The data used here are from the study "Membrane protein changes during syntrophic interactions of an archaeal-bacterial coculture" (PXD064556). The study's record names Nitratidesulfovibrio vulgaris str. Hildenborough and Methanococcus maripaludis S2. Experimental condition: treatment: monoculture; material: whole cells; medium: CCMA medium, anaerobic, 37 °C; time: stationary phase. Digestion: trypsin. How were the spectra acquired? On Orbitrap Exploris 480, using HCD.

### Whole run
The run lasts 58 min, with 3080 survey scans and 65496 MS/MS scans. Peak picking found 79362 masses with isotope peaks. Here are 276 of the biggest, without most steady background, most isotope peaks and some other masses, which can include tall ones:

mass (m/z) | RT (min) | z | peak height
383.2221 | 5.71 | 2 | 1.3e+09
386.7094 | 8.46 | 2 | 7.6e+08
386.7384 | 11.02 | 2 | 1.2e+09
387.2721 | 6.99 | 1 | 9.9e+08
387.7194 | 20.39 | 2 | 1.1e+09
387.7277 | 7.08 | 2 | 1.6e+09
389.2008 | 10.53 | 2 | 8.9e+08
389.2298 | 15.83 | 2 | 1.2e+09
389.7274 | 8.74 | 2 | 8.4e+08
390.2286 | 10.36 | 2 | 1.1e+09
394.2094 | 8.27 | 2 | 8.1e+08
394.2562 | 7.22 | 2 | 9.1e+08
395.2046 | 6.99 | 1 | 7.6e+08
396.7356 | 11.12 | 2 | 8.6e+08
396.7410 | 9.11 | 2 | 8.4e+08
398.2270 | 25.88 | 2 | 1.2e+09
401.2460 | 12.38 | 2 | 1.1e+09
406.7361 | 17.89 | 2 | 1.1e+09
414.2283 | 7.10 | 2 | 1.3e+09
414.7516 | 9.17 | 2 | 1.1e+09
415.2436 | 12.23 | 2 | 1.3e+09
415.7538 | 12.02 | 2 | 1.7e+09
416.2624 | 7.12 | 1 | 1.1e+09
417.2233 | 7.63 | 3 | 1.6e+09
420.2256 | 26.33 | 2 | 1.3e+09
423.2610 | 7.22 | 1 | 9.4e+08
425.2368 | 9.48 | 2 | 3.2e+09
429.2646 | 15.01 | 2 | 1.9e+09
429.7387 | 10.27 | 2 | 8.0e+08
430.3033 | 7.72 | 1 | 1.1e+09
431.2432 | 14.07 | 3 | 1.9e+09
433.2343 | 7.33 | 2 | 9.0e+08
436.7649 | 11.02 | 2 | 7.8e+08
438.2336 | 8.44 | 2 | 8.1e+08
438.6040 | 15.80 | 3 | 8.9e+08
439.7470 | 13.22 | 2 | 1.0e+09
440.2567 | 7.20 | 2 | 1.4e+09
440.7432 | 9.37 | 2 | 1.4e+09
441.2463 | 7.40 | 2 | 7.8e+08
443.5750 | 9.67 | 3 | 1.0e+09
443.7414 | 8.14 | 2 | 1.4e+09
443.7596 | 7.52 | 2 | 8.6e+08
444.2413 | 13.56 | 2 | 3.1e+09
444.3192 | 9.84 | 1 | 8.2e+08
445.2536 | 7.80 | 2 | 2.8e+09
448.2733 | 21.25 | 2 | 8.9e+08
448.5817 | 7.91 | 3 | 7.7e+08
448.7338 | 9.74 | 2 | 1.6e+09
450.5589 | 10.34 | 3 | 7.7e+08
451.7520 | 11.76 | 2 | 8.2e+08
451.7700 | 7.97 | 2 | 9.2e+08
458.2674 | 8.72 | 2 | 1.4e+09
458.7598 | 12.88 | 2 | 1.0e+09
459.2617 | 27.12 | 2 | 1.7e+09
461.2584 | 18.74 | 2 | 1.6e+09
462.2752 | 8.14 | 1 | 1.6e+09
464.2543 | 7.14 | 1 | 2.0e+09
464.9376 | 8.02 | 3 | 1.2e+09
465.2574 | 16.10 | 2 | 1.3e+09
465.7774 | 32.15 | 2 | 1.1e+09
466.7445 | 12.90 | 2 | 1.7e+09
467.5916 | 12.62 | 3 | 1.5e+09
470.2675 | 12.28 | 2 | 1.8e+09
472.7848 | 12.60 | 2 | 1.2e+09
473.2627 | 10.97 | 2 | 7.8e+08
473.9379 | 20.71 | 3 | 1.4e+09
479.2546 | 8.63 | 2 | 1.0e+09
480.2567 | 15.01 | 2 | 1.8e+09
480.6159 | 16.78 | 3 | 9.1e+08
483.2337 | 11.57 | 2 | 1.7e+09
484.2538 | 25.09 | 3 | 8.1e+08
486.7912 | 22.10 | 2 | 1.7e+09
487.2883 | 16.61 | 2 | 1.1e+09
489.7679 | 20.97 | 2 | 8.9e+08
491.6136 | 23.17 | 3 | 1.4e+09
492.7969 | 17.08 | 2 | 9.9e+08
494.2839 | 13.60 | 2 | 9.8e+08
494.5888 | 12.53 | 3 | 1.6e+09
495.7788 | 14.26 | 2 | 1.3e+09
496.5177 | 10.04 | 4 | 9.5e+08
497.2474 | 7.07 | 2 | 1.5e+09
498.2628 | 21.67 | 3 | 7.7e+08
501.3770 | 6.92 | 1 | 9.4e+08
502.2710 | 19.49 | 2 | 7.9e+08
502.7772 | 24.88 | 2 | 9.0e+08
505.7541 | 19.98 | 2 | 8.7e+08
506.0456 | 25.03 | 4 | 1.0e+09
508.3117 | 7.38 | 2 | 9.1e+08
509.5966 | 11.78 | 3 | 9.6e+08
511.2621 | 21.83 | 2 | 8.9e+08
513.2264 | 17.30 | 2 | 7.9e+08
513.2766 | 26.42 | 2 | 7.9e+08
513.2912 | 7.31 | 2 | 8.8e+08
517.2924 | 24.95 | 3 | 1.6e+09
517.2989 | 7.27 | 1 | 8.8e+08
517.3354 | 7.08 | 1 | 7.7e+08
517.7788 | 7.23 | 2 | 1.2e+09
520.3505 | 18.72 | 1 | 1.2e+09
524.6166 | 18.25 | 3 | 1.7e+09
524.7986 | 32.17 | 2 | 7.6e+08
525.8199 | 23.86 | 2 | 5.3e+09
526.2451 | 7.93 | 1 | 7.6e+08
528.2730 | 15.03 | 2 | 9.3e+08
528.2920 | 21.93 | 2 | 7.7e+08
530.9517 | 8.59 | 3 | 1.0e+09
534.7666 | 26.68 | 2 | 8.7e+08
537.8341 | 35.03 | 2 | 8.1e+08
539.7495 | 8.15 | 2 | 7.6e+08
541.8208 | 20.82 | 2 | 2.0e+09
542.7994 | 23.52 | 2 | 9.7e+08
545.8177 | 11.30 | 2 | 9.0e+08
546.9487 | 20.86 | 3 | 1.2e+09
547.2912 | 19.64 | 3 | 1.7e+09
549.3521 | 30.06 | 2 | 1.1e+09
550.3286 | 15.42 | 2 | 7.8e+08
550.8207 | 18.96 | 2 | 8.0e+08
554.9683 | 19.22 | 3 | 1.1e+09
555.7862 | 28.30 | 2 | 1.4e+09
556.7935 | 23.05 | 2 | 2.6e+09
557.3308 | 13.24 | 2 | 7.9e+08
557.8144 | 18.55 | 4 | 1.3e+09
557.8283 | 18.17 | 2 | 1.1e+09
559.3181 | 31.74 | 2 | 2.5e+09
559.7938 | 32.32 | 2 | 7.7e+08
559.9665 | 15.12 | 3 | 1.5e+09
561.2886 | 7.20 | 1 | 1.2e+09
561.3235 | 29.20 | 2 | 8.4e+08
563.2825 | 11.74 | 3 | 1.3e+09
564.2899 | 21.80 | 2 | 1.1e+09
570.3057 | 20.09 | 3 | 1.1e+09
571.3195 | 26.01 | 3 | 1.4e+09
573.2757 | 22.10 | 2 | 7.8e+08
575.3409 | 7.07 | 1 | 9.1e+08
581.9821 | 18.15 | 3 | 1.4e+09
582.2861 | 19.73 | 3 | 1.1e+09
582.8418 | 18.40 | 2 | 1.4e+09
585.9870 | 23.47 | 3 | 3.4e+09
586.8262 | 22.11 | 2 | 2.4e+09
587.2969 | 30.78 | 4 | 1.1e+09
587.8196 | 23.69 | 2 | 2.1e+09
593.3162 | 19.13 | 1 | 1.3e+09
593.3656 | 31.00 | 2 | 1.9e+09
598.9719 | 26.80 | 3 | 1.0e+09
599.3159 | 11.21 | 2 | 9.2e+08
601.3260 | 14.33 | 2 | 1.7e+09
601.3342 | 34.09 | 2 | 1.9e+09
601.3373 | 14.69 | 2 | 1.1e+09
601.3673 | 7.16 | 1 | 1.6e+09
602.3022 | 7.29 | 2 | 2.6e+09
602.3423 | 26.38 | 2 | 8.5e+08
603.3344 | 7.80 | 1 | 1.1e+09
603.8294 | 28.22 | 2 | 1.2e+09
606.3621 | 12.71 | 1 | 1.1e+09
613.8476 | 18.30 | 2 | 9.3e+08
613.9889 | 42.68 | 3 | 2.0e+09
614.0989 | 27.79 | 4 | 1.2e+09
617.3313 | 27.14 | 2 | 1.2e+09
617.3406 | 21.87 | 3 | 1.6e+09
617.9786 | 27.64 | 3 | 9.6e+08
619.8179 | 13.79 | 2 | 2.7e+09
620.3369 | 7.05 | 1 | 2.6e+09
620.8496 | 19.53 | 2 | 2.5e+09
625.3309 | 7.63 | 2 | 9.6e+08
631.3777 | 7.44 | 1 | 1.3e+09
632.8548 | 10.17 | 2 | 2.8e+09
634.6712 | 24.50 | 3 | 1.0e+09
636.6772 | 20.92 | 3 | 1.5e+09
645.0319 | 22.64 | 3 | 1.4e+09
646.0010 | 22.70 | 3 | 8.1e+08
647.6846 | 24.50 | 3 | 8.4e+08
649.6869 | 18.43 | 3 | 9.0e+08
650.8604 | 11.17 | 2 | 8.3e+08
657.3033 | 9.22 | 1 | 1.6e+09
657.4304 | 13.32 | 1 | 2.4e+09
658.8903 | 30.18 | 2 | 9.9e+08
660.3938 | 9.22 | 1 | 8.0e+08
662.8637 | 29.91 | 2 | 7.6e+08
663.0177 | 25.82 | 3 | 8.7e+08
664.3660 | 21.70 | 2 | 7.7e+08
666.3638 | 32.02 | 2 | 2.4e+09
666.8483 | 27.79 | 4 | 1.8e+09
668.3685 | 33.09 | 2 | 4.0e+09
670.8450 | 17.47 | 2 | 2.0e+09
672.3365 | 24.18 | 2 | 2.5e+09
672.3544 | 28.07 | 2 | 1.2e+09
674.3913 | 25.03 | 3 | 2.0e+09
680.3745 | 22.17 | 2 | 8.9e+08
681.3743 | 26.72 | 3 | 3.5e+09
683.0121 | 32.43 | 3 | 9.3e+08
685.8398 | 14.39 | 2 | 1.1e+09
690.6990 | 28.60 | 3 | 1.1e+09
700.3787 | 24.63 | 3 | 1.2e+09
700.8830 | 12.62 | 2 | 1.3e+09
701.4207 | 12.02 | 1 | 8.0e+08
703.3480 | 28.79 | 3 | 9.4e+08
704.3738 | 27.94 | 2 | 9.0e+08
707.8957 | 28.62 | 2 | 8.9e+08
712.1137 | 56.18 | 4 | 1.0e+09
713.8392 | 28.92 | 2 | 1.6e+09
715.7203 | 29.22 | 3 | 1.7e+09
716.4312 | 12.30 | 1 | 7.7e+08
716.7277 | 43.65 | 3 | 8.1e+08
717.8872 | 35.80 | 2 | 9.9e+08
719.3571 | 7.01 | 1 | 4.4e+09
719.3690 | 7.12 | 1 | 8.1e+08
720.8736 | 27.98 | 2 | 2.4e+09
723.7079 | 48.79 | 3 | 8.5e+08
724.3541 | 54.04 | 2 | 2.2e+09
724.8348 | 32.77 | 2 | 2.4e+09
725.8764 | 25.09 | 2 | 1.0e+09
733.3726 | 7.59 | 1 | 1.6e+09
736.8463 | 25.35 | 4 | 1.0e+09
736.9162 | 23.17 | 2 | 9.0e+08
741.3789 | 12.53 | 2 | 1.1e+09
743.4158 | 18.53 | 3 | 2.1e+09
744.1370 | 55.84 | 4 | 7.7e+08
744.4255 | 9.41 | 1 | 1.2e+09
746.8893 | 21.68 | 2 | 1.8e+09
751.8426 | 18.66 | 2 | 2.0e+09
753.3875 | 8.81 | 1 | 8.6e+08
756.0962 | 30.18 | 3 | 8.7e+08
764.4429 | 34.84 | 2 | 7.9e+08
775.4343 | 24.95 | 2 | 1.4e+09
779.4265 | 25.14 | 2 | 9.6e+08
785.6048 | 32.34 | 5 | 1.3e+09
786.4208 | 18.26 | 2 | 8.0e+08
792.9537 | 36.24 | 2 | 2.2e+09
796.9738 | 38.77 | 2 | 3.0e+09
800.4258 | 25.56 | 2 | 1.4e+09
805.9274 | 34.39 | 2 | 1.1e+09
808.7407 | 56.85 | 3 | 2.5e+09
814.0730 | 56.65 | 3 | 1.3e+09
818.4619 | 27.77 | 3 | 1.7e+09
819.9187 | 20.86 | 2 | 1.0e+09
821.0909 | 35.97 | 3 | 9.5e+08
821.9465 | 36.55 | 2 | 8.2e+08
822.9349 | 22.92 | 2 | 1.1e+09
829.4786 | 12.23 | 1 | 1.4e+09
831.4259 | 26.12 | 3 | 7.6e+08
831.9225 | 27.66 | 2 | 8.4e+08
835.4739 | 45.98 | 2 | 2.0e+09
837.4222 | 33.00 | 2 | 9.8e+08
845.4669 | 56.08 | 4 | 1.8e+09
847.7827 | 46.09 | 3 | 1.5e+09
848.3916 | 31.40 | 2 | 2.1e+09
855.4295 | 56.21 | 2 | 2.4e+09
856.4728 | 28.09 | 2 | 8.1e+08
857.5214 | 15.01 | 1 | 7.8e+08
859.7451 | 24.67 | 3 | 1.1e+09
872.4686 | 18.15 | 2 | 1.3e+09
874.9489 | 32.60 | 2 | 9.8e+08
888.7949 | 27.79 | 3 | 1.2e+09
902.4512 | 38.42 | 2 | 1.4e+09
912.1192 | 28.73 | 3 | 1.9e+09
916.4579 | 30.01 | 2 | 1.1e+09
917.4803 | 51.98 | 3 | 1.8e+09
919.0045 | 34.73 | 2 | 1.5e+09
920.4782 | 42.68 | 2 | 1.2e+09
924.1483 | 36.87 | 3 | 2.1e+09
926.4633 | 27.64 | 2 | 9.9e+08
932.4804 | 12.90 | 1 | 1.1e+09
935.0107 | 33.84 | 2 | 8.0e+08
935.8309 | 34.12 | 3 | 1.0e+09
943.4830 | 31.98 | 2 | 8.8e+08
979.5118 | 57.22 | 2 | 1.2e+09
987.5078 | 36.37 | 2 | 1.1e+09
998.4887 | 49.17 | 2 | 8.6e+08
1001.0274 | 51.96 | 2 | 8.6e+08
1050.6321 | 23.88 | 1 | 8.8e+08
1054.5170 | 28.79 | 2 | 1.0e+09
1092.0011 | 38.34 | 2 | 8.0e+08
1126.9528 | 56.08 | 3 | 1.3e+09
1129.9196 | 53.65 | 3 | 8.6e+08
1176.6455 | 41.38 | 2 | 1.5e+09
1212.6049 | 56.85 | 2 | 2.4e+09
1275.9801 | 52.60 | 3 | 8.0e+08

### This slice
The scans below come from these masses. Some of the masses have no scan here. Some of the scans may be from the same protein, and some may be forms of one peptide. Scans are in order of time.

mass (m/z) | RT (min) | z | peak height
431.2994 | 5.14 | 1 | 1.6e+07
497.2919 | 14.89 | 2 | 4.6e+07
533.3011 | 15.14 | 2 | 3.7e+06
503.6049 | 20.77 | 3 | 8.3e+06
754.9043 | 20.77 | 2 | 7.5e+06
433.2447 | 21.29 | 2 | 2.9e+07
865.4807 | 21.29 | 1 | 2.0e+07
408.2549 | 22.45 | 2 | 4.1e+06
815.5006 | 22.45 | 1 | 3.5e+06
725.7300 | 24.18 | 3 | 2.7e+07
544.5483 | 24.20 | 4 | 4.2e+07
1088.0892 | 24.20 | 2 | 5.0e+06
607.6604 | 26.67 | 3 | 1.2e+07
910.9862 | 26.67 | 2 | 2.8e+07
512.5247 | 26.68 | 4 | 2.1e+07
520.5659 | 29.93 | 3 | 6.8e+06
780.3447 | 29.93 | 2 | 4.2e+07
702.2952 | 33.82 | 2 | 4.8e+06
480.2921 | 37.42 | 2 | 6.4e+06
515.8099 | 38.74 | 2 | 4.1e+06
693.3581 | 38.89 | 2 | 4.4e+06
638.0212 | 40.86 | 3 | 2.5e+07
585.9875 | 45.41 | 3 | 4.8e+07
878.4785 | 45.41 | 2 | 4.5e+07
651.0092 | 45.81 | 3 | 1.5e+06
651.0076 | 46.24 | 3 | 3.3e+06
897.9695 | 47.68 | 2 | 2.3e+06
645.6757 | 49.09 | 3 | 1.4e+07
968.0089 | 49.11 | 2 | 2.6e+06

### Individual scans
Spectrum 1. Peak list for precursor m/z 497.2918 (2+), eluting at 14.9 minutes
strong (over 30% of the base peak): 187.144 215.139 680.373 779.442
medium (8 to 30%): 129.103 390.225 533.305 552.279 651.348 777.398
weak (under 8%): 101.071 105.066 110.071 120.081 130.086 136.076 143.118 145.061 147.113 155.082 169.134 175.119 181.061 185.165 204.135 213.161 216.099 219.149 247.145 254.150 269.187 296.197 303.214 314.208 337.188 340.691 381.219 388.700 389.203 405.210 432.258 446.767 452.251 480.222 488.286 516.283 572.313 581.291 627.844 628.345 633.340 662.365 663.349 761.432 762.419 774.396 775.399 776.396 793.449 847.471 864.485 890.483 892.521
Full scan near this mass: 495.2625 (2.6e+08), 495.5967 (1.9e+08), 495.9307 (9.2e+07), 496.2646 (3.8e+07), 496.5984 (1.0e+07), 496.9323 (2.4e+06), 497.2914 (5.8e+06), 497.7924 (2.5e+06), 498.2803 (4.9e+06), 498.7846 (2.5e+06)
Fragment matches: 147.113 -> y1, 303.214 -> y2, 432.258 -> y3, 533.305 -> y4, 680.373 -> y5, 340.691 -> y5^2, 779.442 -> y6, 390.225 -> y6^2, 892.521 -> y7, 446.767 -> y7^2, 215.139 -> b2, 314.208 -> b3, 847.471 -> b7, 129.103 -> y1-18, 130.086 -> y1-17, 516.283 -> y4-17, 662.365 -> y5-18, 663.349 -> y5-17, 761.432 -> y6-18, 762.419 -> y6-17, 381.219 -> y6-18^2, 296.197 -> b3-18, 187.144 -> a2, 488.286 -> precursor-18^2, 185.165 -> int LV-28, 213.161 -> int LV, 219.149 -> int VF-28, 247.145 -> int VF, 120.081 -> imm(F)
Candidate peptides: {"TLVFTERK": 0.99}

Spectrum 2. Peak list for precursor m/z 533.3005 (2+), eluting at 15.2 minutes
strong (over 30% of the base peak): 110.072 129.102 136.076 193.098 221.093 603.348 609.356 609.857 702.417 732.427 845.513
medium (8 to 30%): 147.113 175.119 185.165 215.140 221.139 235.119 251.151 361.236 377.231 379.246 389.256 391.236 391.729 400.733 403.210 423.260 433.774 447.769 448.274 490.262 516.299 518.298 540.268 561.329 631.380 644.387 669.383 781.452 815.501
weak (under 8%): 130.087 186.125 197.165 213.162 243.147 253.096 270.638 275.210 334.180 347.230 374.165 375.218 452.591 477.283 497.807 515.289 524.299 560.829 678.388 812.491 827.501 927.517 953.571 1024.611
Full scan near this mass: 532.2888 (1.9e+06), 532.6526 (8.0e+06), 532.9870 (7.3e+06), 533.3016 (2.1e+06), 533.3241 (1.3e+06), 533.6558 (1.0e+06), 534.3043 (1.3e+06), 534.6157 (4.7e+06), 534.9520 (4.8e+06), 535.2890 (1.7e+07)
Fragment matches: 147.113 -> y1, 275.210 -> y2, 389.256 -> y3, 518.298 -> y4, 631.380 -> y5, 732.427 -> y6, 845.513 -> y7, 423.260 -> y7^2, 221.093 -> b2, 334.180 -> b3, 129.102 -> y1-18, 130.087 -> y1-17, 827.501 -> y7-18, 193.098 -> a2, 524.299 -> precursor-18^2, 136.076 -> imm(Y)
Candidate peptides: {"GYLTLENKK": 0.99}

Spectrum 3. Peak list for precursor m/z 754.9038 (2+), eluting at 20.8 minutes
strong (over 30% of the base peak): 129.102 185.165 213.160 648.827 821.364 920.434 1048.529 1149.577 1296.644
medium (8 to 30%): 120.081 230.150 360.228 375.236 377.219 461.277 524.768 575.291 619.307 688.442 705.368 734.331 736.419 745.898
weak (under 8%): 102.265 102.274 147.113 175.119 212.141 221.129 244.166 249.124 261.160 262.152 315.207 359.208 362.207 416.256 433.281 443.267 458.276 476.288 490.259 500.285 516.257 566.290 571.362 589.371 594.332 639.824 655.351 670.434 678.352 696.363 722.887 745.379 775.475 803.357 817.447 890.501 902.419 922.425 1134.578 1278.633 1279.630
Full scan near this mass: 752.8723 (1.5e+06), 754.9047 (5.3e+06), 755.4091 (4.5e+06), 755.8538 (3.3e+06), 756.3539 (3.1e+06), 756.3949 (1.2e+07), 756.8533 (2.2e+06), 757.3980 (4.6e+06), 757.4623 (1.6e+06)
Fragment matches: 175.119 -> y1, 262.152 -> y2, 375.236 -> y3, 490.259 -> y4, 619.307 -> y5, 734.331 -> y6, 821.364 -> y7, 920.434 -> y8, 1048.529 -> y9, 524.768 -> y9^2, 1149.577 -> y10, 575.291 -> y10^2, 1296.644 -> y11, 648.827 -> y11^2, 705.368 -> y12^2, 213.160 -> b2, 360.228 -> b3, 461.277 -> b4, 589.371 -> b5, 688.442 -> b6, 775.475 -> b7, 890.501 -> b8, 1134.578 -> b10, 803.357 -> y7-18, 902.419 -> y8-18, 516.257 -> y9-17^2, 566.290 -> y10-18^2, 1278.633 -> y11-18, 1279.630 -> y11-17, 639.824 -> y11-18^2, 696.363 -> y12-18^2, 443.267 -> b4-18, 571.362 -> b5-18, 670.434 -> b6-18, 185.165 -> a2, 433.281 -> a4, 745.898 -> precursor-18^2, 212.141 -> int TK-18, 221.129 -> int FT-28, 230.150 -> int TK, 249.124 -> int FT, 261.160 -> int IF, 359.208 -> int FTK-18, 362.207 -> int IFT, 377.219 -> int FTK, 476.288 -> int FTKV, 120.081 -> imm(F)
Candidate peptides: {"VIFTKVSDEDISR": 0.99}

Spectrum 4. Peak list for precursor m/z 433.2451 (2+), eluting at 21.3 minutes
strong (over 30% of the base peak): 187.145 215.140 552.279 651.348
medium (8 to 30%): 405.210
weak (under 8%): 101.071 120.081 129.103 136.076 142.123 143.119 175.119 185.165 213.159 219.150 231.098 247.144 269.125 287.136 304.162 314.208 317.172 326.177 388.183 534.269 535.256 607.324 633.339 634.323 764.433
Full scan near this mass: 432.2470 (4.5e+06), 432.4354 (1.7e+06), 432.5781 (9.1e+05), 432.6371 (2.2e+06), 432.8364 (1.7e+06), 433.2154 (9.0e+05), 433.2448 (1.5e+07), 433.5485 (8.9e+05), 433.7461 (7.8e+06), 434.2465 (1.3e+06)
Compared with scan 1, the neutral mass is about 128.09 Da lighter. The peaks in common include scan 1's b2 and b3. Moved by the same mass: that scan's y2 to 175.119 (y1 here), y3 to 304.162 (y2 here), y4 to 405.210 (y3 here), y5 to 552.279 (y4 here), y6 to 651.348 (y5 here).
Fragment matches: 175.119 -> y1, 304.162 -> y2, 405.210 -> y3, 552.279 -> y4, 651.348 -> y5, 326.177 -> y5^2, 764.433 -> y6, 215.140 -> b2, 314.208 -> b3, 287.136 -> y2-17, 388.183 -> y3-17, 534.269 -> y4-18, 535.256 -> y4-17, 633.339 -> y5-18, 634.323 -> y5-17, 317.172 -> y5-18^2, 187.145 -> a2, 185.165 -> int LV-28, 213.159 -> int LV, 219.150 -> int VF-28, 231.098 -> int TE, 247.144 -> int VF, 120.081 -> imm(F)
Candidate peptides: {"TLVFTER": 0.99}

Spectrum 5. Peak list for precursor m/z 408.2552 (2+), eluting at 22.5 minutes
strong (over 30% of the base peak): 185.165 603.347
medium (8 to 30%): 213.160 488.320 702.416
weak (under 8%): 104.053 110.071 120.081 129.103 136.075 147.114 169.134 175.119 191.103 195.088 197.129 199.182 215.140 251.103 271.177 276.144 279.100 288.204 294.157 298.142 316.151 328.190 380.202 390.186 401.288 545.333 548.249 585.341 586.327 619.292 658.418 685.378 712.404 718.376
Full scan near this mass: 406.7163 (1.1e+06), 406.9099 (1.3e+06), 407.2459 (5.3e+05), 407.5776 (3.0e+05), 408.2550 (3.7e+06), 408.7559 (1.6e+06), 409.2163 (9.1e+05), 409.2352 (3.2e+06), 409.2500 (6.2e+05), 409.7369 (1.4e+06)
Fragment matches: 175.119 -> y1, 288.204 -> y2, 401.288 -> y3, 488.320 -> y4, 603.347 -> y5, 702.416 -> y6, 213.160 -> b2, 328.190 -> b3, 271.177 -> y2-17, 585.341 -> y5-18, 586.327 -> y5-17, 185.165 -> a2, 298.142 -> int DSL-18, 316.151 -> int DSL
Candidate peptides: {"LVDSLIR": 0.99}

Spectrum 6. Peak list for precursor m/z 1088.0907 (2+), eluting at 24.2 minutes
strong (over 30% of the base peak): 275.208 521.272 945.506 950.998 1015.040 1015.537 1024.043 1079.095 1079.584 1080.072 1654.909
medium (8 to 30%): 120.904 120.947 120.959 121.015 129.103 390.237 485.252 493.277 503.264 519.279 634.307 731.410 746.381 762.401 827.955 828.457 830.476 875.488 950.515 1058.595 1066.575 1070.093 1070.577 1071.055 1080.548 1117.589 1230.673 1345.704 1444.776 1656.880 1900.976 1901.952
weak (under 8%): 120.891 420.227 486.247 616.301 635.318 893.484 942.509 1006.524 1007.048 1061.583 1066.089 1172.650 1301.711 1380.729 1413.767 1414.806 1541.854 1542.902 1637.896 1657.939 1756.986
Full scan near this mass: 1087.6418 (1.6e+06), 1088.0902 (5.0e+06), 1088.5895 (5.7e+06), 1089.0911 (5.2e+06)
Fragment matches: 275.208 -> y2, 390.237 -> y3, 519.279 -> y4, 634.307 -> y5, 762.401 -> y6, 875.488 -> y7, 1117.589 -> y9, 1230.673 -> y10, 1345.704 -> y11, 1444.776 -> y12, 1654.909 -> y14, 827.955 -> y14^2, 950.515 -> y17^2, 1024.043 -> y18^2, 420.227 -> b4, 521.272 -> b5, 731.410 -> b7, 830.476 -> b8, 945.506 -> b9, 1058.595 -> b10, 1172.650 -> b11, 1413.767 -> b13, 1541.854 -> b14, 1656.880 -> b15, 893.484 -> b16^2, 1900.976 -> b17, 950.998 -> b17^2, 1015.040 -> b18^2, 129.103 -> y1-18, 616.301 -> y5-18, 1637.896 -> y14-17, 1015.537 -> y18-17^2, 503.264 -> b5-18, 1006.524 -> b18-17^2, 493.277 -> a5, 1079.095 -> precursor-18^2, 1079.584 -> precursor-17^2, 828.457 -> y14^2 M+1
Candidate peptides: {"KFGSTPIVDLNQLKDEDKK": 0.99}

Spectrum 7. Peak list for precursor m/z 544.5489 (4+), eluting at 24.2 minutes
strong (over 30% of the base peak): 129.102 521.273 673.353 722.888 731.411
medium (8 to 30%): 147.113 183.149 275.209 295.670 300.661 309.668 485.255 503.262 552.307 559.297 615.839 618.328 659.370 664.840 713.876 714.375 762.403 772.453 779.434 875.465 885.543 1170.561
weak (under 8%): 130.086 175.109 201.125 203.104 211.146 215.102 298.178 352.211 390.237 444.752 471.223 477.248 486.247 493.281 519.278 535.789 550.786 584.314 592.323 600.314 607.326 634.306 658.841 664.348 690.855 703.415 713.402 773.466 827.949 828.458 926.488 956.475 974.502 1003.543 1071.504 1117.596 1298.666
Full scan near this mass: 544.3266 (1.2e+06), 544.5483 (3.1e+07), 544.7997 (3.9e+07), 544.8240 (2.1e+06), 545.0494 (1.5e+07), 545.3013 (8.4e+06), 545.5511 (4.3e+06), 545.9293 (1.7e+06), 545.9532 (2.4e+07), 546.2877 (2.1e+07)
Same neutral mass as scan 6, in a different charge state and at about the same time. Shared peaks include that scan's b7, y2, y3, y4, y5, y6, y9 and y14^2.
Fragment matches: 147.113 -> y1, 275.209 -> y2, 390.237 -> y3, 519.278 -> y4, 634.306 -> y5, 762.403 -> y6, 1003.543 -> y8, 1117.596 -> y9, 559.297 -> y9^2, 615.839 -> y10^2, 673.353 -> y11^2, 722.888 -> y12^2, 779.434 -> y13^2, 827.949 -> y14^2, 552.307 -> y14^3, 521.273 -> b5, 618.328 -> b6, 309.668 -> b6^2, 731.411 -> b7, 129.102 -> y1-18, 130.086 -> y1-17, 550.786 -> y9-17^2, 607.326 -> y10-17^2, 664.348 -> y11-18^2, 664.840 -> y11-17^2, 713.876 -> y12-18^2, 503.262 -> b5-18, 600.314 -> b6-18, 300.661 -> b6-18^2, 713.402 -> b7-18, 714.375 -> b7-17, 493.281 -> a5, 703.415 -> a7, 183.149 -> int PI-28, 211.146 -> int PI, 215.102 -> int VD, 471.223 -> int DLNQ, 828.458 -> y14^2 M+1
Candidate peptides: {"KFGSTPIVDLNQLKDEDKK": 0.99}

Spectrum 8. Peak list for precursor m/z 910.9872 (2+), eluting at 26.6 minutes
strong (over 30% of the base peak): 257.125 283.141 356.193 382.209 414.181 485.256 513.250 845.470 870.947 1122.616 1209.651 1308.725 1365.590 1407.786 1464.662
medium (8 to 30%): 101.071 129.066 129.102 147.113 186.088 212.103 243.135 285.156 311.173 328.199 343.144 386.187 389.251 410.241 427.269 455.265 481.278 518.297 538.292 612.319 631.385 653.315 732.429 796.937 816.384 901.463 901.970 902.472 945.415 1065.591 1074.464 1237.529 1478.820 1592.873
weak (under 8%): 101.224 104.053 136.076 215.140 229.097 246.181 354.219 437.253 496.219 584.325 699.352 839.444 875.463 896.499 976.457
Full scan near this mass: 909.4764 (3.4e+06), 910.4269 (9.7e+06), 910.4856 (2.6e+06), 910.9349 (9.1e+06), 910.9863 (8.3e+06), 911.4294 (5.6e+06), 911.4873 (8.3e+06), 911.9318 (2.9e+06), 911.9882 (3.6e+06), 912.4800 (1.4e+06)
Against scan 2, this peptide measures about 755.37 Da heavier. The peaks in common include that scan's y1, y3, y4, y5 and y6. Moved by the same mass: scan 2's b2 to 976.457 (b10 here).
Fragment matches: 147.113 -> y1, 389.251 -> y3, 518.297 -> y4, 631.385 -> y5, 732.429 -> y6, 1065.591 -> y9, 1122.616 -> y10, 1209.651 -> y11, 1308.725 -> y12, 1407.786 -> y13, 1478.820 -> y14, 1592.873 -> y15, 796.937 -> y15^2, 845.470 -> y16^2, 343.144 -> b3, 414.181 -> b4, 513.250 -> b5, 612.319 -> b6, 699.352 -> b7, 976.457 -> b10, 129.102 -> y1-18, 496.219 -> b5-17, 386.187 -> a4, 485.256 -> a5, 584.325 -> a6, 901.970 -> precursor-18^2, 902.472 -> precursor-17^2, 186.088 -> int NA, 212.103 -> int PN, 215.140 -> int LT, 243.135 -> int LE, 283.141 -> int PNA, 285.156 -> int NAV, 382.209 -> int PNAV, 481.278 -> int PNAVV, 104.053 -> imm(M), 136.076 -> imm(Y)
Candidate peptides: {"MPNAVVSGGYLTLENKK": 0.99}
Likely also present: AGQVVGAYEEYDYEVK/2 at m/z 910.43, with 129.066 -> b2, 246.181 -> y2, 257.125 -> b3, 356.193 -> b4, 455.265 -> b5, 538.292 -> y4, 653.315 -> y5, 816.384 -> y6, 945.415 -> y7, 1074.464 -> y8, 1237.529 -> y9, 1365.590 -> y11, 1464.662 -> y12

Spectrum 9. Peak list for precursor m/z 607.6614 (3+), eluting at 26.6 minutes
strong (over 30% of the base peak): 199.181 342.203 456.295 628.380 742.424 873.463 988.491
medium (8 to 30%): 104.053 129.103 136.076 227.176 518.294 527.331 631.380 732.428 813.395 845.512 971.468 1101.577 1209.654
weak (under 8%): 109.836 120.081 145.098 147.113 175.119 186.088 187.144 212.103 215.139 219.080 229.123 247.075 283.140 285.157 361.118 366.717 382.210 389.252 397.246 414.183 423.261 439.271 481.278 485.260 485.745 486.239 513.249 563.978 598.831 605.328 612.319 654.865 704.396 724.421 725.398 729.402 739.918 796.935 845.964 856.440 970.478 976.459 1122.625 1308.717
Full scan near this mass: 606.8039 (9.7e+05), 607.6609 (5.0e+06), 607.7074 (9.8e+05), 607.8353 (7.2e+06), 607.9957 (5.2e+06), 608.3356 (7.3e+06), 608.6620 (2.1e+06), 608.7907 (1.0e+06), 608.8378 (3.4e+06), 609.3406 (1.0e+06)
Same neutral mass as scan 8, at another charge and at about the same time. Recurring here: that scan's y3, y4, y5, y6, y10, y11, y12 and y15^2.
Fragment matches: 147.113 -> y1, 389.252 -> y3, 518.294 -> y4, 631.380 -> y5, 732.428 -> y6, 366.717 -> y6^2, 845.512 -> y7, 423.261 -> y7^2, 1122.625 -> y10, 1209.654 -> y11, 605.328 -> y11^2, 1308.717 -> y12, 654.865 -> y12^2, 704.396 -> y13^2, 739.918 -> y14^2, 796.935 -> y15^2, 563.978 -> y16^3, 414.183 -> b4, 513.249 -> b5, 612.319 -> b6, 813.395 -> b9, 976.459 -> b10, 129.103 -> y1-18, 283.140 -> int PNA, 285.157 -> int NAV, 382.210 -> int PNAV, 481.278 -> int PNAVV, 104.053 -> imm(M), 136.076 -> imm(Y)
Candidate peptides: {"MPNAVVSGGYLTLENKK": 0.99}
Likely also present: LLDMNTAPAIR/2 at m/z 607.84, with 175.119 -> y1, 227.176 -> b2, 342.203 -> b3, 456.295 -> y4, 527.331 -> y5, 628.380 -> y6, 742.424 -> y7, 873.463 -> y8, 988.491 -> y9, 1101.577 -> y10

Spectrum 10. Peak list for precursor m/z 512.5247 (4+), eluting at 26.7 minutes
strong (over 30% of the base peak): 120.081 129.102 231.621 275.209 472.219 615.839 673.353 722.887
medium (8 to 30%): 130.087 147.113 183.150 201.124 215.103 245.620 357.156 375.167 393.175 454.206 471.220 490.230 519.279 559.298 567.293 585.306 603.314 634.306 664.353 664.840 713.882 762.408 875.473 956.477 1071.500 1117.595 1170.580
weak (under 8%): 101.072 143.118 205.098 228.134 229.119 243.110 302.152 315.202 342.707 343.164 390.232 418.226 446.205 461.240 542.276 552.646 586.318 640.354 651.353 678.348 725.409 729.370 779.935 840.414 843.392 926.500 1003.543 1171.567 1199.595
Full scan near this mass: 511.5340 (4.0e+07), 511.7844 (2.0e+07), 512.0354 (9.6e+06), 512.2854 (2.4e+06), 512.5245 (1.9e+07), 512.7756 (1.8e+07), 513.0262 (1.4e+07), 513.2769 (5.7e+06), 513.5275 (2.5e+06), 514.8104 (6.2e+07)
Compared with scan 7, this peptide measures about 128.10 Da lighter. Shared peaks include that scan's y4, y5, y8, y9, y9^2, y10^2, y11^2 and y12^2. Moved by the same mass: scan 7's b5 to 393.175 (b4 here), b6 to 490.230 (b5 here), b7 to 603.314 (b6 here).
Fragment matches: 147.113 -> y1, 275.209 -> y2, 390.232 -> y3, 519.279 -> y4, 634.306 -> y5, 1003.543 -> y8, 1117.595 -> y9, 559.298 -> y9^2, 615.839 -> y10^2, 673.353 -> y11^2, 722.887 -> y12^2, 205.098 -> b2, 393.175 -> b4, 490.230 -> b5, 603.314 -> b6, 129.102 -> y1-18, 130.087 -> y1-17, 664.353 -> y11-18^2, 664.840 -> y11-17^2, 713.882 -> y12-18^2, 375.167 -> b4-18, 472.219 -> b5-18, 585.306 -> b6-18, 201.124 -> int DL-28, 215.103 -> int VD, 228.134 -> int LN, 229.119 -> int DL, 243.110 -> int NQ, 343.164 -> int DLN, 471.220 -> int DLNQ, 101.072 -> imm(Q), 120.081 -> imm(F)
Candidate peptides: {"FGSTPIVDLNQLKDEDKK": 0.99}

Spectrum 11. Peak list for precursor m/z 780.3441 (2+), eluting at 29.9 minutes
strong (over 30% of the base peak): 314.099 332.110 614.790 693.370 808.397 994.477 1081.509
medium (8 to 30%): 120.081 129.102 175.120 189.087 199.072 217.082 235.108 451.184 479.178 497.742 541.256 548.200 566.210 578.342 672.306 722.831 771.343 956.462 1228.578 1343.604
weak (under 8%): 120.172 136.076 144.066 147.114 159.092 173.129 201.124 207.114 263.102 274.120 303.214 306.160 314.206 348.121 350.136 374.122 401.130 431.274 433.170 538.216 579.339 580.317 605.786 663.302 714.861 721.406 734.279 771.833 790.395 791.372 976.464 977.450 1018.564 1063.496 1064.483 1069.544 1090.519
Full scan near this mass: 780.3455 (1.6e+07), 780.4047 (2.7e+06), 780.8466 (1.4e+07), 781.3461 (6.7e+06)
Fragment matches: 175.120 -> y1, 303.214 -> y2, 431.274 -> y3, 578.342 -> y4, 693.370 -> y5, 808.397 -> y6, 994.477 -> y7, 497.742 -> y7^2, 1081.509 -> y8, 541.256 -> y8^2, 1228.578 -> y9, 614.790 -> y9^2, 1343.604 -> y10, 672.306 -> y10^2, 722.831 -> y11^2, 217.082 -> b2, 332.110 -> b3, 479.178 -> b4, 566.210 -> b5, 791.372 -> y6-17, 976.464 -> y7-18, 977.450 -> y7-17, 1063.496 -> y8-18, 1064.483 -> y8-17, 605.786 -> y9-18^2, 663.302 -> y10-18^2, 199.072 -> b2-18, 314.099 -> b3-18, 548.200 -> b5-18, 734.279 -> b6-18, 189.087 -> a2, 451.184 -> a4, 538.216 -> a5, 771.343 -> precursor-18^2, 771.833 -> precursor-17^2, 207.114 -> int FS-28, 235.108 -> int FS, 263.102 -> int DF, 274.120 -> int SW, 350.136 -> int DFS, 120.081 -> imm(F), 159.092 -> imm(W)
Candidate peptides: {"DTDFSWDDFQKR": 0.99}

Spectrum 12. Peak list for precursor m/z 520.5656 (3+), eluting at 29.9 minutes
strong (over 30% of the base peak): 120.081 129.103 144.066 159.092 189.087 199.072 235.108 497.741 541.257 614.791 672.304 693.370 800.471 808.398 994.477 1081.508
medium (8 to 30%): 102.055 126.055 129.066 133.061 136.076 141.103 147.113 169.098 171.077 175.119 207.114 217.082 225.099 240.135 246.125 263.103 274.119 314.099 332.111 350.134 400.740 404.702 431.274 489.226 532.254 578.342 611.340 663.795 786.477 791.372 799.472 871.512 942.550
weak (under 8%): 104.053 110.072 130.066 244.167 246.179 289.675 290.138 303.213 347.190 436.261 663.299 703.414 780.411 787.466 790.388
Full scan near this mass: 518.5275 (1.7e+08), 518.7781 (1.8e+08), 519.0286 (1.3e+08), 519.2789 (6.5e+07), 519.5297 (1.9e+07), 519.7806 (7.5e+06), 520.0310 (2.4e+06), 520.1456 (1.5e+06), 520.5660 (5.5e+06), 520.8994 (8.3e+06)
The same neutral mass as scan 11, at another charge and at about the same time. Recurring here: scan 11's y5, y6, y7, y7^2, y8, y8^2, y9^2 and y10^2.
Fragment matches: 175.119 -> y1, 303.213 -> y2, 431.274 -> y3, 578.342 -> y4, 289.675 -> y4^2, 693.370 -> y5, 347.190 -> y5^2, 808.398 -> y6, 404.702 -> y6^2, 994.477 -> y7, 497.741 -> y7^2, 1081.508 -> y8, 541.257 -> y8^2, 614.791 -> y9^2, 672.304 -> y10^2, 217.082 -> b2, 332.111 -> b3, 790.388 -> y6-18, 791.372 -> y6-17, 489.226 -> y7-17^2, 532.254 -> y8-18^2, 663.299 -> y10-18^2, 663.795 -> y10-17^2, 199.072 -> b2-18, 314.099 -> b3-18, 189.087 -> a2, 207.114 -> int FS-28, 235.108 -> int FS, 246.125 -> int SW-28, 263.103 -> int DF, 274.119 -> int SW, 350.134 -> int DFS, 120.081 -> imm(F), 159.092 -> imm(W)
Candidate peptides: {"DTDFSWDDFQKR": 0.99}

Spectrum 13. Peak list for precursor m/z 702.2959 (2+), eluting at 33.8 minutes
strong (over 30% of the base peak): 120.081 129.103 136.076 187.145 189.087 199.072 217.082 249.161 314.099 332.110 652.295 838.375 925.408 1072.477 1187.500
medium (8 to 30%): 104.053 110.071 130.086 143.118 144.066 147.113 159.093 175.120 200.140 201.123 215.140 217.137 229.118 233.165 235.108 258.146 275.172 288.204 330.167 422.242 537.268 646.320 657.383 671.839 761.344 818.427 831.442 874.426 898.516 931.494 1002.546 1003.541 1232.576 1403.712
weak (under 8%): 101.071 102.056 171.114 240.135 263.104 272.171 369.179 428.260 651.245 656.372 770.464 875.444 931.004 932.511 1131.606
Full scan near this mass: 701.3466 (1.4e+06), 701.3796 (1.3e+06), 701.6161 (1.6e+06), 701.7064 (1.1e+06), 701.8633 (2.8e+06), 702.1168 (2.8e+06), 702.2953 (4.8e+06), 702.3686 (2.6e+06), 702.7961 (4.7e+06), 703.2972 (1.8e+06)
Compared with scan 11, the neutral mass is about 156.10 Da lighter. Recurring here: scan 11's b2 and b3. Moved by the same mass: that scan's y2 to 147.113 (y1 here), y3 to 275.172 (y2 here), y4 to 422.242 (y3 here), y5 to 537.268 (y4 here), y6 to 652.295 (y5 here).
Fragment matches: 147.113 -> y1, 275.172 -> y2, 422.242 -> y3, 537.268 -> y4, 652.295 -> y5, 838.375 -> y6, 925.408 -> y7, 1072.477 -> y8, 1187.500 -> y9, 217.082 -> b2, 332.110 -> b3, 129.103 -> y1-18, 130.086 -> y1-17, 258.146 -> y2-17, 199.072 -> b2-18, 314.099 -> b3-18, 189.087 -> a2, 235.108 -> int FS, 263.104 -> int DF, 101.071 -> imm(Q), 120.081 -> imm(F), 159.093 -> imm(W)
Candidate peptides: {"DTDFSWDDFQK": 0.99}

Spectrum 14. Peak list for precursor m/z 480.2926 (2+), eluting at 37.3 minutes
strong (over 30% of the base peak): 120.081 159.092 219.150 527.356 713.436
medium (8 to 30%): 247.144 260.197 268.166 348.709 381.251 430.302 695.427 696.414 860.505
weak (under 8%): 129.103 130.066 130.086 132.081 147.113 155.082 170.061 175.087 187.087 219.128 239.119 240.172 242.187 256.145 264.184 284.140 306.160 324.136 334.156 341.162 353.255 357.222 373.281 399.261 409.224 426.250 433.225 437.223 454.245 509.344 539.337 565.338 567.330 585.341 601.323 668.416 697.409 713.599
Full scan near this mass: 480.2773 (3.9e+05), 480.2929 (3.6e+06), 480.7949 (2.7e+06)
Fragment matches: 147.113 -> y1, 260.197 -> y2, 373.281 -> y3, 430.302 -> y4, 527.356 -> y5, 264.184 -> y5^2, 713.436 -> y6, 357.222 -> y6^2, 860.505 -> y7, 247.144 -> b2, 433.225 -> b3, 129.103 -> y1-18, 130.086 -> y1-17, 242.187 -> y2-18, 696.414 -> y6-17, 348.709 -> y6-17^2, 219.150 -> a2, 155.082 -> int PG, 256.145 -> int WP-28, 268.166 -> int PGI, 284.140 -> int WP, 306.160 -> int FW-28, 334.156 -> int FW, 341.162 -> int WPG, 381.251 -> int PGIL, 454.245 -> int WPGI, 120.081 -> imm(F), 159.092 -> imm(W)
Candidate peptides: {"VFWPGILK": 0.99}

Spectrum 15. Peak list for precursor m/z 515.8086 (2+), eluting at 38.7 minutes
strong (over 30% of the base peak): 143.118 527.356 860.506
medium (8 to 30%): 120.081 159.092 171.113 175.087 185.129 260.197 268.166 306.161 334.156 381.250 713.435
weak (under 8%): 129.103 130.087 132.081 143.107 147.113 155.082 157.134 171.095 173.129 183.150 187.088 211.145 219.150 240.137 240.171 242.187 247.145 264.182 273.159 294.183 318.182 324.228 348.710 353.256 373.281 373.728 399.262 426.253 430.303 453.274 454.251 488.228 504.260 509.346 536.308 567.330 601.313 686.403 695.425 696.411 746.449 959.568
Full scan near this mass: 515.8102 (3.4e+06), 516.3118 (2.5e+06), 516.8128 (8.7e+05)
Compared with scan 14, the neutral mass is about 71.03 Da heavier. Shared peaks include scan 14's y1, y2, y3, y4, y5, y5^2, y6 and y7. Shifted by that mass: scan 14's b2 to 318.182 (b3 here), b3 to 504.260 (b4 here).
Fragment matches: 147.113 -> y1, 260.197 -> y2, 373.281 -> y3, 430.303 -> y4, 527.356 -> y5, 264.182 -> y5^2, 713.435 -> y6, 860.506 -> y7, 959.568 -> y8, 171.113 -> b2, 318.182 -> b3, 504.260 -> b4, 601.313 -> b5, 129.103 -> y1-18, 130.087 -> y1-17, 242.187 -> y2-18, 696.411 -> y6-17, 348.710 -> y6-17^2, 143.118 -> a2, 155.082 -> int PG, 219.150 -> int VF-28, 247.145 -> int VF, 268.166 -> int PGI, 306.161 -> int FW-28, 334.156 -> int FW, 381.250 -> int PGIL, 488.228 -> int FWPG, 120.081 -> imm(F), 159.092 -> imm(W)
Candidate peptides: {"AVFWPGILK": 0.99}

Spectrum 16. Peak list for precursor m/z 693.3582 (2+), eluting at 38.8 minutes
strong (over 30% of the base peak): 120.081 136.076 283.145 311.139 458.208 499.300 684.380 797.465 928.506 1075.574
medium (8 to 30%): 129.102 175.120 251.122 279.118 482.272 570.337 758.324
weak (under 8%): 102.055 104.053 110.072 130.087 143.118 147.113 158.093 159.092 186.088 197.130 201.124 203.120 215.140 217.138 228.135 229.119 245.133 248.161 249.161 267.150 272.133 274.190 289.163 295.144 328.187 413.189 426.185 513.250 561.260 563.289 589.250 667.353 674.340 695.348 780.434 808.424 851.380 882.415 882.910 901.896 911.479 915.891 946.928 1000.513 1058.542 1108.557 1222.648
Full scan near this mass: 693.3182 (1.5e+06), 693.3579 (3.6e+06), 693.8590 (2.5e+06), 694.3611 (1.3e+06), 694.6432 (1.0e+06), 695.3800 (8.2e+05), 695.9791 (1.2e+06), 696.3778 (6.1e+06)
Fragment matches: 175.120 -> y1, 289.163 -> y2, 499.300 -> y4, 570.337 -> y5, 684.380 -> y6, 797.465 -> y7, 928.506 -> y8, 1075.574 -> y9, 1222.648 -> y10, 311.139 -> b2, 458.208 -> b3, 589.250 -> b4, 158.093 -> y1-17, 272.133 -> y2-17, 482.272 -> y4-17, 667.353 -> y6-17, 780.434 -> y7-17, 911.479 -> y8-17, 1058.542 -> y9-17, 283.145 -> a2, 186.088 -> int NA, 217.138 -> int MI-28, 228.135 -> int IN, 245.133 -> int MI, 251.122 -> int FM-28, 267.150 -> int FF-28, 279.118 -> int FM, 295.144 -> int FF, 426.185 -> int FFM, 104.053 -> imm(M), 120.081 -> imm(F), 136.076 -> imm(Y)
Candidate peptides: {"YFFMINAPLNR": 0.99}

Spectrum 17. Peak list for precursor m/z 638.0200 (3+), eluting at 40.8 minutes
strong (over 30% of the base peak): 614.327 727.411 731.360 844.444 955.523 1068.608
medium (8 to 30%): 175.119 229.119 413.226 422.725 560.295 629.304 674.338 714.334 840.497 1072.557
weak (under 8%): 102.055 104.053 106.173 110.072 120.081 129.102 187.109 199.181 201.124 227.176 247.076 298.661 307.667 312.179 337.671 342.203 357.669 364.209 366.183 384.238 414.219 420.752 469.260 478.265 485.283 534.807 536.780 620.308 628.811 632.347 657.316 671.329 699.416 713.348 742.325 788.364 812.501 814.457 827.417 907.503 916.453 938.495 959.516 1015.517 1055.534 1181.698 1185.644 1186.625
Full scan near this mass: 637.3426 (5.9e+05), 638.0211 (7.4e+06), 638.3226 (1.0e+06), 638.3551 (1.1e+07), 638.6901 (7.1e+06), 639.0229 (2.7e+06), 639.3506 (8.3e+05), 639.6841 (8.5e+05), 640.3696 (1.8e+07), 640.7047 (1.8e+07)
Fragment matches: 175.119 -> y1, 312.179 -> y2, 413.226 -> y3, 560.295 -> y4, 674.338 -> y5, 337.671 -> y5^2, 731.360 -> y6, 366.183 -> y6^2, 844.444 -> y7, 422.725 -> y7^2, 1072.557 -> y9, 536.780 -> y9^2, 1185.644 -> y10, 384.238 -> b3, 485.283 -> b4, 614.327 -> b5, 307.667 -> b5^2, 727.411 -> b6, 364.209 -> b6^2, 840.497 -> b7, 420.752 -> b7^2, 955.523 -> b8, 478.265 -> b8^2, 1068.608 -> b9, 534.807 -> b9^2, 1181.698 -> b10, 657.316 -> y5-17, 713.348 -> y6-18, 714.334 -> y6-17, 357.669 -> y6-17^2, 827.417 -> y7-17, 1055.534 -> y9-17, 298.661 -> b5-18^2, 938.495 -> b8-17, 469.260 -> b8-18^2, 699.416 -> a6, 812.501 -> a7, 632.347 -> precursor-17^3, 199.181 -> int LI-28, 201.124 -> int ID-28, 227.176 -> int LI, 229.119 -> int ID, 342.203 -> int LID, 102.055 -> imm(E), 110.072 -> imm(H), 120.081 -> imm(F)
Candidate peptides: {"RINTELIDIIGNFTHR": 0.99}

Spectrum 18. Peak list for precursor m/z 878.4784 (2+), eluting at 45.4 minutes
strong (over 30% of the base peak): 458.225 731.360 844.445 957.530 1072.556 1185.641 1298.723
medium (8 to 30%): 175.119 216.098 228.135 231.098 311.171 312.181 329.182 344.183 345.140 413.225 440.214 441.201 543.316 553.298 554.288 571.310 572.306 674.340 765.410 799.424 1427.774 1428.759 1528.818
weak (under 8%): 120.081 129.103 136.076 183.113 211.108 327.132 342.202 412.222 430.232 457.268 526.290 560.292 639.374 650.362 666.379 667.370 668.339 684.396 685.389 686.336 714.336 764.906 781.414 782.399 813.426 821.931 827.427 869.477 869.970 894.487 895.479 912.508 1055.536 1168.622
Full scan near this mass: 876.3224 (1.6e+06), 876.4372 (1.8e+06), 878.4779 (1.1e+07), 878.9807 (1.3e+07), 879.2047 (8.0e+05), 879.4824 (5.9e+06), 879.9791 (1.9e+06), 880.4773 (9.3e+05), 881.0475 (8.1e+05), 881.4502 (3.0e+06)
Relative to scan 17, the neutral mass is about 156.10 Da lighter. Recurring here: that scan's y2, y3, y4, y5, y6, y7, y9 and y10. Moved by the same mass: scan 17's b3 to 228.135 (b2 here), b4 to 329.182 (b3 here), b5 to 458.225 (b4 here), b6 to 571.310 (b5 here), b7 to 684.396 (b6 here).
Fragment matches: 175.119 -> y1, 312.181 -> y2, 413.225 -> y3, 560.292 -> y4, 674.340 -> y5, 731.360 -> y6, 844.445 -> y7, 957.530 -> y8, 1072.556 -> y9, 1185.641 -> y10, 1298.723 -> y11, 1427.774 -> y12, 1528.818 -> y13, 764.906 -> y13^2, 821.931 -> y14^2, 228.135 -> b2, 329.182 -> b3, 458.225 -> b4, 571.310 -> b5, 684.396 -> b6, 799.424 -> b7, 912.508 -> b8, 714.336 -> y6-17, 827.427 -> y7-17, 1055.536 -> y9-17, 1168.622 -> y10-17, 813.426 -> y14-17^2, 211.108 -> b2-17, 311.171 -> b3-18, 440.214 -> b4-18, 441.201 -> b4-17, 553.298 -> b5-18, 554.288 -> b5-17, 666.379 -> b6-18, 667.370 -> b6-17, 781.414 -> b7-18, 782.399 -> b7-17, 894.487 -> b8-18, 895.479 -> b8-17, 430.232 -> a4, 543.316 -> a5, 869.477 -> precursor-18^2, 869.970 -> precursor-17^2, 216.098 -> int NT, 231.098 -> int TE, 327.132 -> int NTE-18, 342.202 -> int LID, 344.183 -> int TEL, 345.140 -> int NTE, 457.268 -> int TELI, 120.081 -> imm(F), 765.410 -> y13^2 M+1
Candidate peptides: {"INTELIDIIGNFTHR": 0.99}

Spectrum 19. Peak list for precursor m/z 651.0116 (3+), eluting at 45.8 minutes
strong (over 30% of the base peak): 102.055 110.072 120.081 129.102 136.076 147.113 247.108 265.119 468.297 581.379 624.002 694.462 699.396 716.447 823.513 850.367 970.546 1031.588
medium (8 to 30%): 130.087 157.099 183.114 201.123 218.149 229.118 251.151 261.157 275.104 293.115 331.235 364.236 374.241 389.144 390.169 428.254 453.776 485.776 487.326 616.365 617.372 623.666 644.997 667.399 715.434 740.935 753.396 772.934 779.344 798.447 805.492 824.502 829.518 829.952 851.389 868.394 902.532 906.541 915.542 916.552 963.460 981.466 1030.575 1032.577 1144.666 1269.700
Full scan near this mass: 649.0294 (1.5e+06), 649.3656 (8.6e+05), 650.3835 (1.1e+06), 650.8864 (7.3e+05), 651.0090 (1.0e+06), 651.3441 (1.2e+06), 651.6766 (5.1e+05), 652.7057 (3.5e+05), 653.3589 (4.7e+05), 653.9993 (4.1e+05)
Fragment matches: 147.113 -> y1, 218.149 -> y2, 331.235 -> y3, 468.297 -> y4, 581.379 -> y5, 694.462 -> y6, 823.513 -> y7, 970.546 -> y8, 485.776 -> y8^2, 1269.700 -> y11, 699.396 -> y12^2, 772.934 -> y13^2, 829.952 -> y14^2, 293.115 -> b2, 868.394 -> b7, 981.466 -> b8, 129.102 -> y1-18, 130.087 -> y1-17, 201.123 -> y2-17, 805.492 -> y7-18, 906.541 -> y8-64, 453.776 -> y8-64^2, 667.399 -> y12-64^2, 740.935 -> y13-64^2, 275.104 -> b2-18, 389.144 -> b3-18, 779.344 -> b6-18, 390.169 -> b6-18^2, 850.367 -> b7-18, 963.460 -> b8-18, 102.055 -> a1, 265.119 -> a2, 644.997 -> precursor-18^3, 251.151 -> int IH, 364.236 -> int IIH, 428.254 -> int KDAL, 110.072 -> imm(H), 120.081 -> imm(F), 136.076 -> imm(Y)
Candidate peptides: {"EYNFKDALM(+15.99)EIIHLAK": 0.90}

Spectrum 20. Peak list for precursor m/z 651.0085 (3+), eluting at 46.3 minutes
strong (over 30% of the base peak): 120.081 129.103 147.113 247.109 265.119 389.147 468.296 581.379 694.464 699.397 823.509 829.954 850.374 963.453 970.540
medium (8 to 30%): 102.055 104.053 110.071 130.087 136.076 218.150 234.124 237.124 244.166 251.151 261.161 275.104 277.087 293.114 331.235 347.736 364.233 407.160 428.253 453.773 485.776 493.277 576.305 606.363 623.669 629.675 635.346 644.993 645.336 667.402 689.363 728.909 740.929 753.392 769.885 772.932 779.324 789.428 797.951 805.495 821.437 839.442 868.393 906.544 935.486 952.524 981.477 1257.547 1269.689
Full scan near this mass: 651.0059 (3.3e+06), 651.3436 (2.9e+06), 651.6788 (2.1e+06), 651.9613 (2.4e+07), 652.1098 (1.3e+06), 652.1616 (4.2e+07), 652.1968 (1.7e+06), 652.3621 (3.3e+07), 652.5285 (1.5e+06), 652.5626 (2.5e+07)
The same precursor as scan 19 and at about the same time. Shared peaks include scan 19's y6, y7, y8, y8^2, y11, y12^2, y13^2 and y14^2.
Fragment matches: 147.113 -> y1, 218.150 -> y2, 331.235 -> y3, 468.296 -> y4, 581.379 -> y5, 694.464 -> y6, 347.736 -> y6^2, 823.509 -> y7, 970.540 -> y8, 485.776 -> y8^2, 1269.689 -> y11, 635.346 -> y11^2, 699.397 -> y12^2, 772.932 -> y13^2, 829.954 -> y14^2, 293.114 -> b2, 407.160 -> b3, 868.393 -> b7, 981.477 -> b8, 1257.547 -> b10, 129.103 -> y1-18, 130.087 -> y1-17, 805.495 -> y7-18, 906.544 -> y8-64, 952.524 -> y8-18, 453.773 -> y8-64^2, 667.402 -> y12-64^2, 740.929 -> y13-64^2, 797.951 -> y14-64^2, 821.437 -> y14-17^2, 275.104 -> b2-18, 389.147 -> b3-18, 850.374 -> b7-18, 963.453 -> b8-18, 102.055 -> a1, 265.119 -> a2, 629.675 -> precursor-64^3, 645.336 -> precursor-17^3, 251.151 -> int IH, 277.087 -> int M(+15.99)E, 364.233 -> int IIH, 428.253 -> int KDAL, 493.277 -> int EIIH, 104.053 -> imm(M), 110.071 -> imm(H), 120.081 -> imm(F), 136.076 -> imm(Y)
Candidate peptides: {"EYNFKDALM(+15.99)EIIHLAK": 0.99}

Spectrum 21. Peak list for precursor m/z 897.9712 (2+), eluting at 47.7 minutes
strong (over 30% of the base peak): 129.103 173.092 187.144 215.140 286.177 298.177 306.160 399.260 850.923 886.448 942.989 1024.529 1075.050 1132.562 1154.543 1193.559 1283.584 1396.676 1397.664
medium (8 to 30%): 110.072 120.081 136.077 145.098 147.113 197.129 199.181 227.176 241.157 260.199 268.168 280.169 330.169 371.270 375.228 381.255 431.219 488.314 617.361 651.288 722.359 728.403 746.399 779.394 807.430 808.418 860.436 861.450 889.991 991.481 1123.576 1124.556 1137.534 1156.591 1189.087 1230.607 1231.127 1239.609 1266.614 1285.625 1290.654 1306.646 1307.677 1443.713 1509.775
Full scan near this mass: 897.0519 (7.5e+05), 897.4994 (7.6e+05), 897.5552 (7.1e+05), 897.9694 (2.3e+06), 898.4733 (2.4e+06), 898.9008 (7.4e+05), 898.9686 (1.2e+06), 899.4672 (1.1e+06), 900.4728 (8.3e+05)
Fragment matches: 147.113 -> y1, 260.199 -> y2, 375.228 -> y3, 488.314 -> y4, 617.361 -> y5, 746.399 -> y6, 860.436 -> y7, 991.481 -> y8, 1154.543 -> y9, 1283.584 -> y10, 1396.676 -> y11, 1509.775 -> y12, 173.092 -> b2, 286.177 -> b3, 399.260 -> b4, 129.103 -> y1-18, 1137.534 -> y9-17, 268.168 -> b3-18, 381.255 -> b4-18, 145.098 -> a2, 371.270 -> a4, 136.077 -> imm(Y)
Candidate peptides: {"TALLLEYMNEELDLK": 0.99}

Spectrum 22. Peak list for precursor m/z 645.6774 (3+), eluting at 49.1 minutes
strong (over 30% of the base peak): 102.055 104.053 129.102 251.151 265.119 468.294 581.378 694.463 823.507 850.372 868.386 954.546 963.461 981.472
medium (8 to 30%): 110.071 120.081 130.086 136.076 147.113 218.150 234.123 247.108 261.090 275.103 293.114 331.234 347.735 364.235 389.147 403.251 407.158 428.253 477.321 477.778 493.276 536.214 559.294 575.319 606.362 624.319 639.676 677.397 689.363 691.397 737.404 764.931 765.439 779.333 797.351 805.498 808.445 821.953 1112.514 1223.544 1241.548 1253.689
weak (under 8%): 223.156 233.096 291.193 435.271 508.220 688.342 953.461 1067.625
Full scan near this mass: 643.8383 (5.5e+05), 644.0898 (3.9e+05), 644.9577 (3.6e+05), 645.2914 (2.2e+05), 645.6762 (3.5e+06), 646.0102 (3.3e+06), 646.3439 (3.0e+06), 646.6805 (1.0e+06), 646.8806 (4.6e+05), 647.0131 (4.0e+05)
Against scan 20, the neutral mass is about 15.99 Da lighter. Shared peaks include that scan's y1, y2, y3, y4, y5, y6, y6^2 and y7. Moved by the same mass, divided by the ion's charge: scan 20's b10 to 1241.548, y8 to 954.546, y8^2 to 477.778, y11 to 1253.689, y12^2 to 691.397.
Fragment matches: 147.113 -> y1, 218.150 -> y2, 331.234 -> y3, 468.294 -> y4, 581.378 -> y5, 291.193 -> y5^2, 694.463 -> y6, 347.735 -> y6^2, 823.507 -> y7, 954.546 -> y8, 477.778 -> y8^2, 1067.625 -> y9, 1253.689 -> y11, 691.397 -> y12^2, 764.931 -> y13^2, 821.953 -> y14^2, 293.114 -> b2, 407.158 -> b3, 797.351 -> b6, 868.386 -> b7, 981.472 -> b8, 1112.514 -> b9, 1241.548 -> b10, 129.102 -> y1-18, 130.086 -> y1-17, 805.498 -> y7-18, 403.251 -> y7-18^2, 275.103 -> b2-18, 389.147 -> b3-18, 536.214 -> b4-18, 779.333 -> b6-18, 850.372 -> b7-18, 963.461 -> b8-18, 1223.544 -> b10-18, 102.055 -> a1, 265.119 -> a2, 639.676 -> precursor-18^3, 223.156 -> int IH-28, 233.096 -> int ME-28, 251.151 -> int IH, 261.090 -> int ME, 364.235 -> int IIH, 428.253 -> int KDAL, 435.271 -> int IHLA, 477.321 -> int IIHL, 493.276 -> int EIIH, 104.053 -> imm(M), 110.071 -> imm(H), 120.081 -> imm(F), 136.076 -> imm(Y), 765.439 -> y13^2 M+1
Candidate peptides: {"EYNFKDALMEIIHLAK": 0.99}

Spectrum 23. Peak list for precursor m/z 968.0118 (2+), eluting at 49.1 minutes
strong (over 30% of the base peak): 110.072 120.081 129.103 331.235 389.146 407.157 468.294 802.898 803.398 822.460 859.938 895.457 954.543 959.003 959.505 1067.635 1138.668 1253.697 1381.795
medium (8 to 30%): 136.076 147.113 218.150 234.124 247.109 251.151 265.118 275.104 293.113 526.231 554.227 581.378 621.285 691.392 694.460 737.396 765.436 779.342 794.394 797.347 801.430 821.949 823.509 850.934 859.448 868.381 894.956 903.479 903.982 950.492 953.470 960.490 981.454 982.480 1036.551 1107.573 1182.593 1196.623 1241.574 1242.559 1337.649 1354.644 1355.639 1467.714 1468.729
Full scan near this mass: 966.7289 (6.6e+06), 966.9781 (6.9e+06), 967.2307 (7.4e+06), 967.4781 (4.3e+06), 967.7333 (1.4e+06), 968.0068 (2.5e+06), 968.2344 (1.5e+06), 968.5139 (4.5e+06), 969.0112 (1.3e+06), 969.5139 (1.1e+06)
Same neutral mass as scan 22, in a different charge state and at about the same time. The peaks in common include that scan's y5, y6, y7, y8, y9, y11, y12^2 and y14^2.
Fragment matches: 147.113 -> y1, 218.150 -> y2, 331.235 -> y3, 468.294 -> y4, 581.378 -> y5, 694.460 -> y6, 823.509 -> y7, 954.543 -> y8, 1067.635 -> y9, 1138.668 -> y10, 1253.697 -> y11, 1381.795 -> y12, 691.392 -> y12^2, 821.949 -> y14^2, 903.479 -> y15^2, 293.113 -> b2, 407.157 -> b3, 554.227 -> b4, 797.347 -> b6, 868.381 -> b7, 981.454 -> b8, 1241.574 -> b10, 621.285 -> b10^2, 1354.644 -> b11, 1467.714 -> b12, 802.898 -> b13^2, 859.448 -> b14^2, 894.956 -> b15^2, 129.103 -> y1-18, 275.104 -> b2-18, 389.146 -> b3-18, 779.342 -> b6-18, 794.394 -> b13-17^2, 850.934 -> b14-17^2, 265.118 -> a2, 526.231 -> a4, 953.470 -> a8, 959.003 -> precursor-18^2, 959.505 -> precursor-17^2, 251.151 -> int IH, 110.072 -> imm(H), 120.081 -> imm(F), 136.076 -> imm(Y), 803.398 -> b13^2 M+1, 895.457 -> b15^2 M+1, 903.982 -> y15^2 M+1, 1355.639 -> b11 M+1, 1468.729 -> b12 M+1
Candidate peptides: {"EYNFKDALMEIIHLAK": 0.99}

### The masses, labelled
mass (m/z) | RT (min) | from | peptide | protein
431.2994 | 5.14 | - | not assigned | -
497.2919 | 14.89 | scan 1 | TLVFTERK | metG
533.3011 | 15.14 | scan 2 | GYLTLENKK | metG
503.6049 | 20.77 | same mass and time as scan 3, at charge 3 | VIFTKVSDEDISR | metG
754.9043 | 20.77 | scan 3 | VIFTKVSDEDISR | metG
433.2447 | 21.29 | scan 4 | TLVFTER | metG
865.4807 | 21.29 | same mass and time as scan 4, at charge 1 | TLVFTER | metG
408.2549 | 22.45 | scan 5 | LVDSLIR | metG
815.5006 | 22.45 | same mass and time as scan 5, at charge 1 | LVDSLIR | metG
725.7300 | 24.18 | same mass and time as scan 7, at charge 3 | KFGSTPIVDLNQLKDEDKK | metG
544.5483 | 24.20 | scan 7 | KFGSTPIVDLNQLKDEDKK | metG
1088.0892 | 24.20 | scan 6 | KFGSTPIVDLNQLKDEDKK | metG
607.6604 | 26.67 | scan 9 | MPNAVVSGGYLTLENKK | metG
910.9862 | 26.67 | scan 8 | MPNAVVSGGYLTLENKK | metG
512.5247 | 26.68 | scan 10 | FGSTPIVDLNQLKDEDKK | metG
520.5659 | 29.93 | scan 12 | DTDFSWDDFQKR | metG
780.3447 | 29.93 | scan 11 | DTDFSWDDFQKR | metG
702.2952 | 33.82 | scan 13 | DTDFSWDDFQK | metG
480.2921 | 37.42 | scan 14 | VFWPGILK | metG
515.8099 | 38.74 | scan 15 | AVFWPGILK | metG
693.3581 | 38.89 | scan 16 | YFFMINAPLNR | metG
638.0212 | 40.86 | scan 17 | RINTELIDIIGNFTHR | metG
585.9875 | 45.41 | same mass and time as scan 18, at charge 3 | INTELIDIIGNFTHR | metG
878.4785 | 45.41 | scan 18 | INTELIDIIGNFTHR | metG
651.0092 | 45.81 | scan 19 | EYNFKDALM(+15.99)EIIHLAK | metG
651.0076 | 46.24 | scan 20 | EYNFKDALM(+15.99)EIIHLAK | metG
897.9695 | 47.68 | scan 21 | TALLLEYMNEELDLK | metG
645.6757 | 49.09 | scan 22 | EYNFKDALMEIIHLAK | metG
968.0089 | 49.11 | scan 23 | EYNFKDALMEIIHLAK | metG

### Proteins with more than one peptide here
- Scans 1, 2, 3, 4, 5, 6, 7, 8, 9, 10, 11, 12, 13, 14, 15, 16, 17, 18, 19, 20, 21, 22 and 23: 17 peptides of Methionine--tRNA ligase (metG, Q6M0E5). These scans cover residues 292-300, 307-323, 348-411, 422-444, 490-504 and 515-527 of its 663 residues.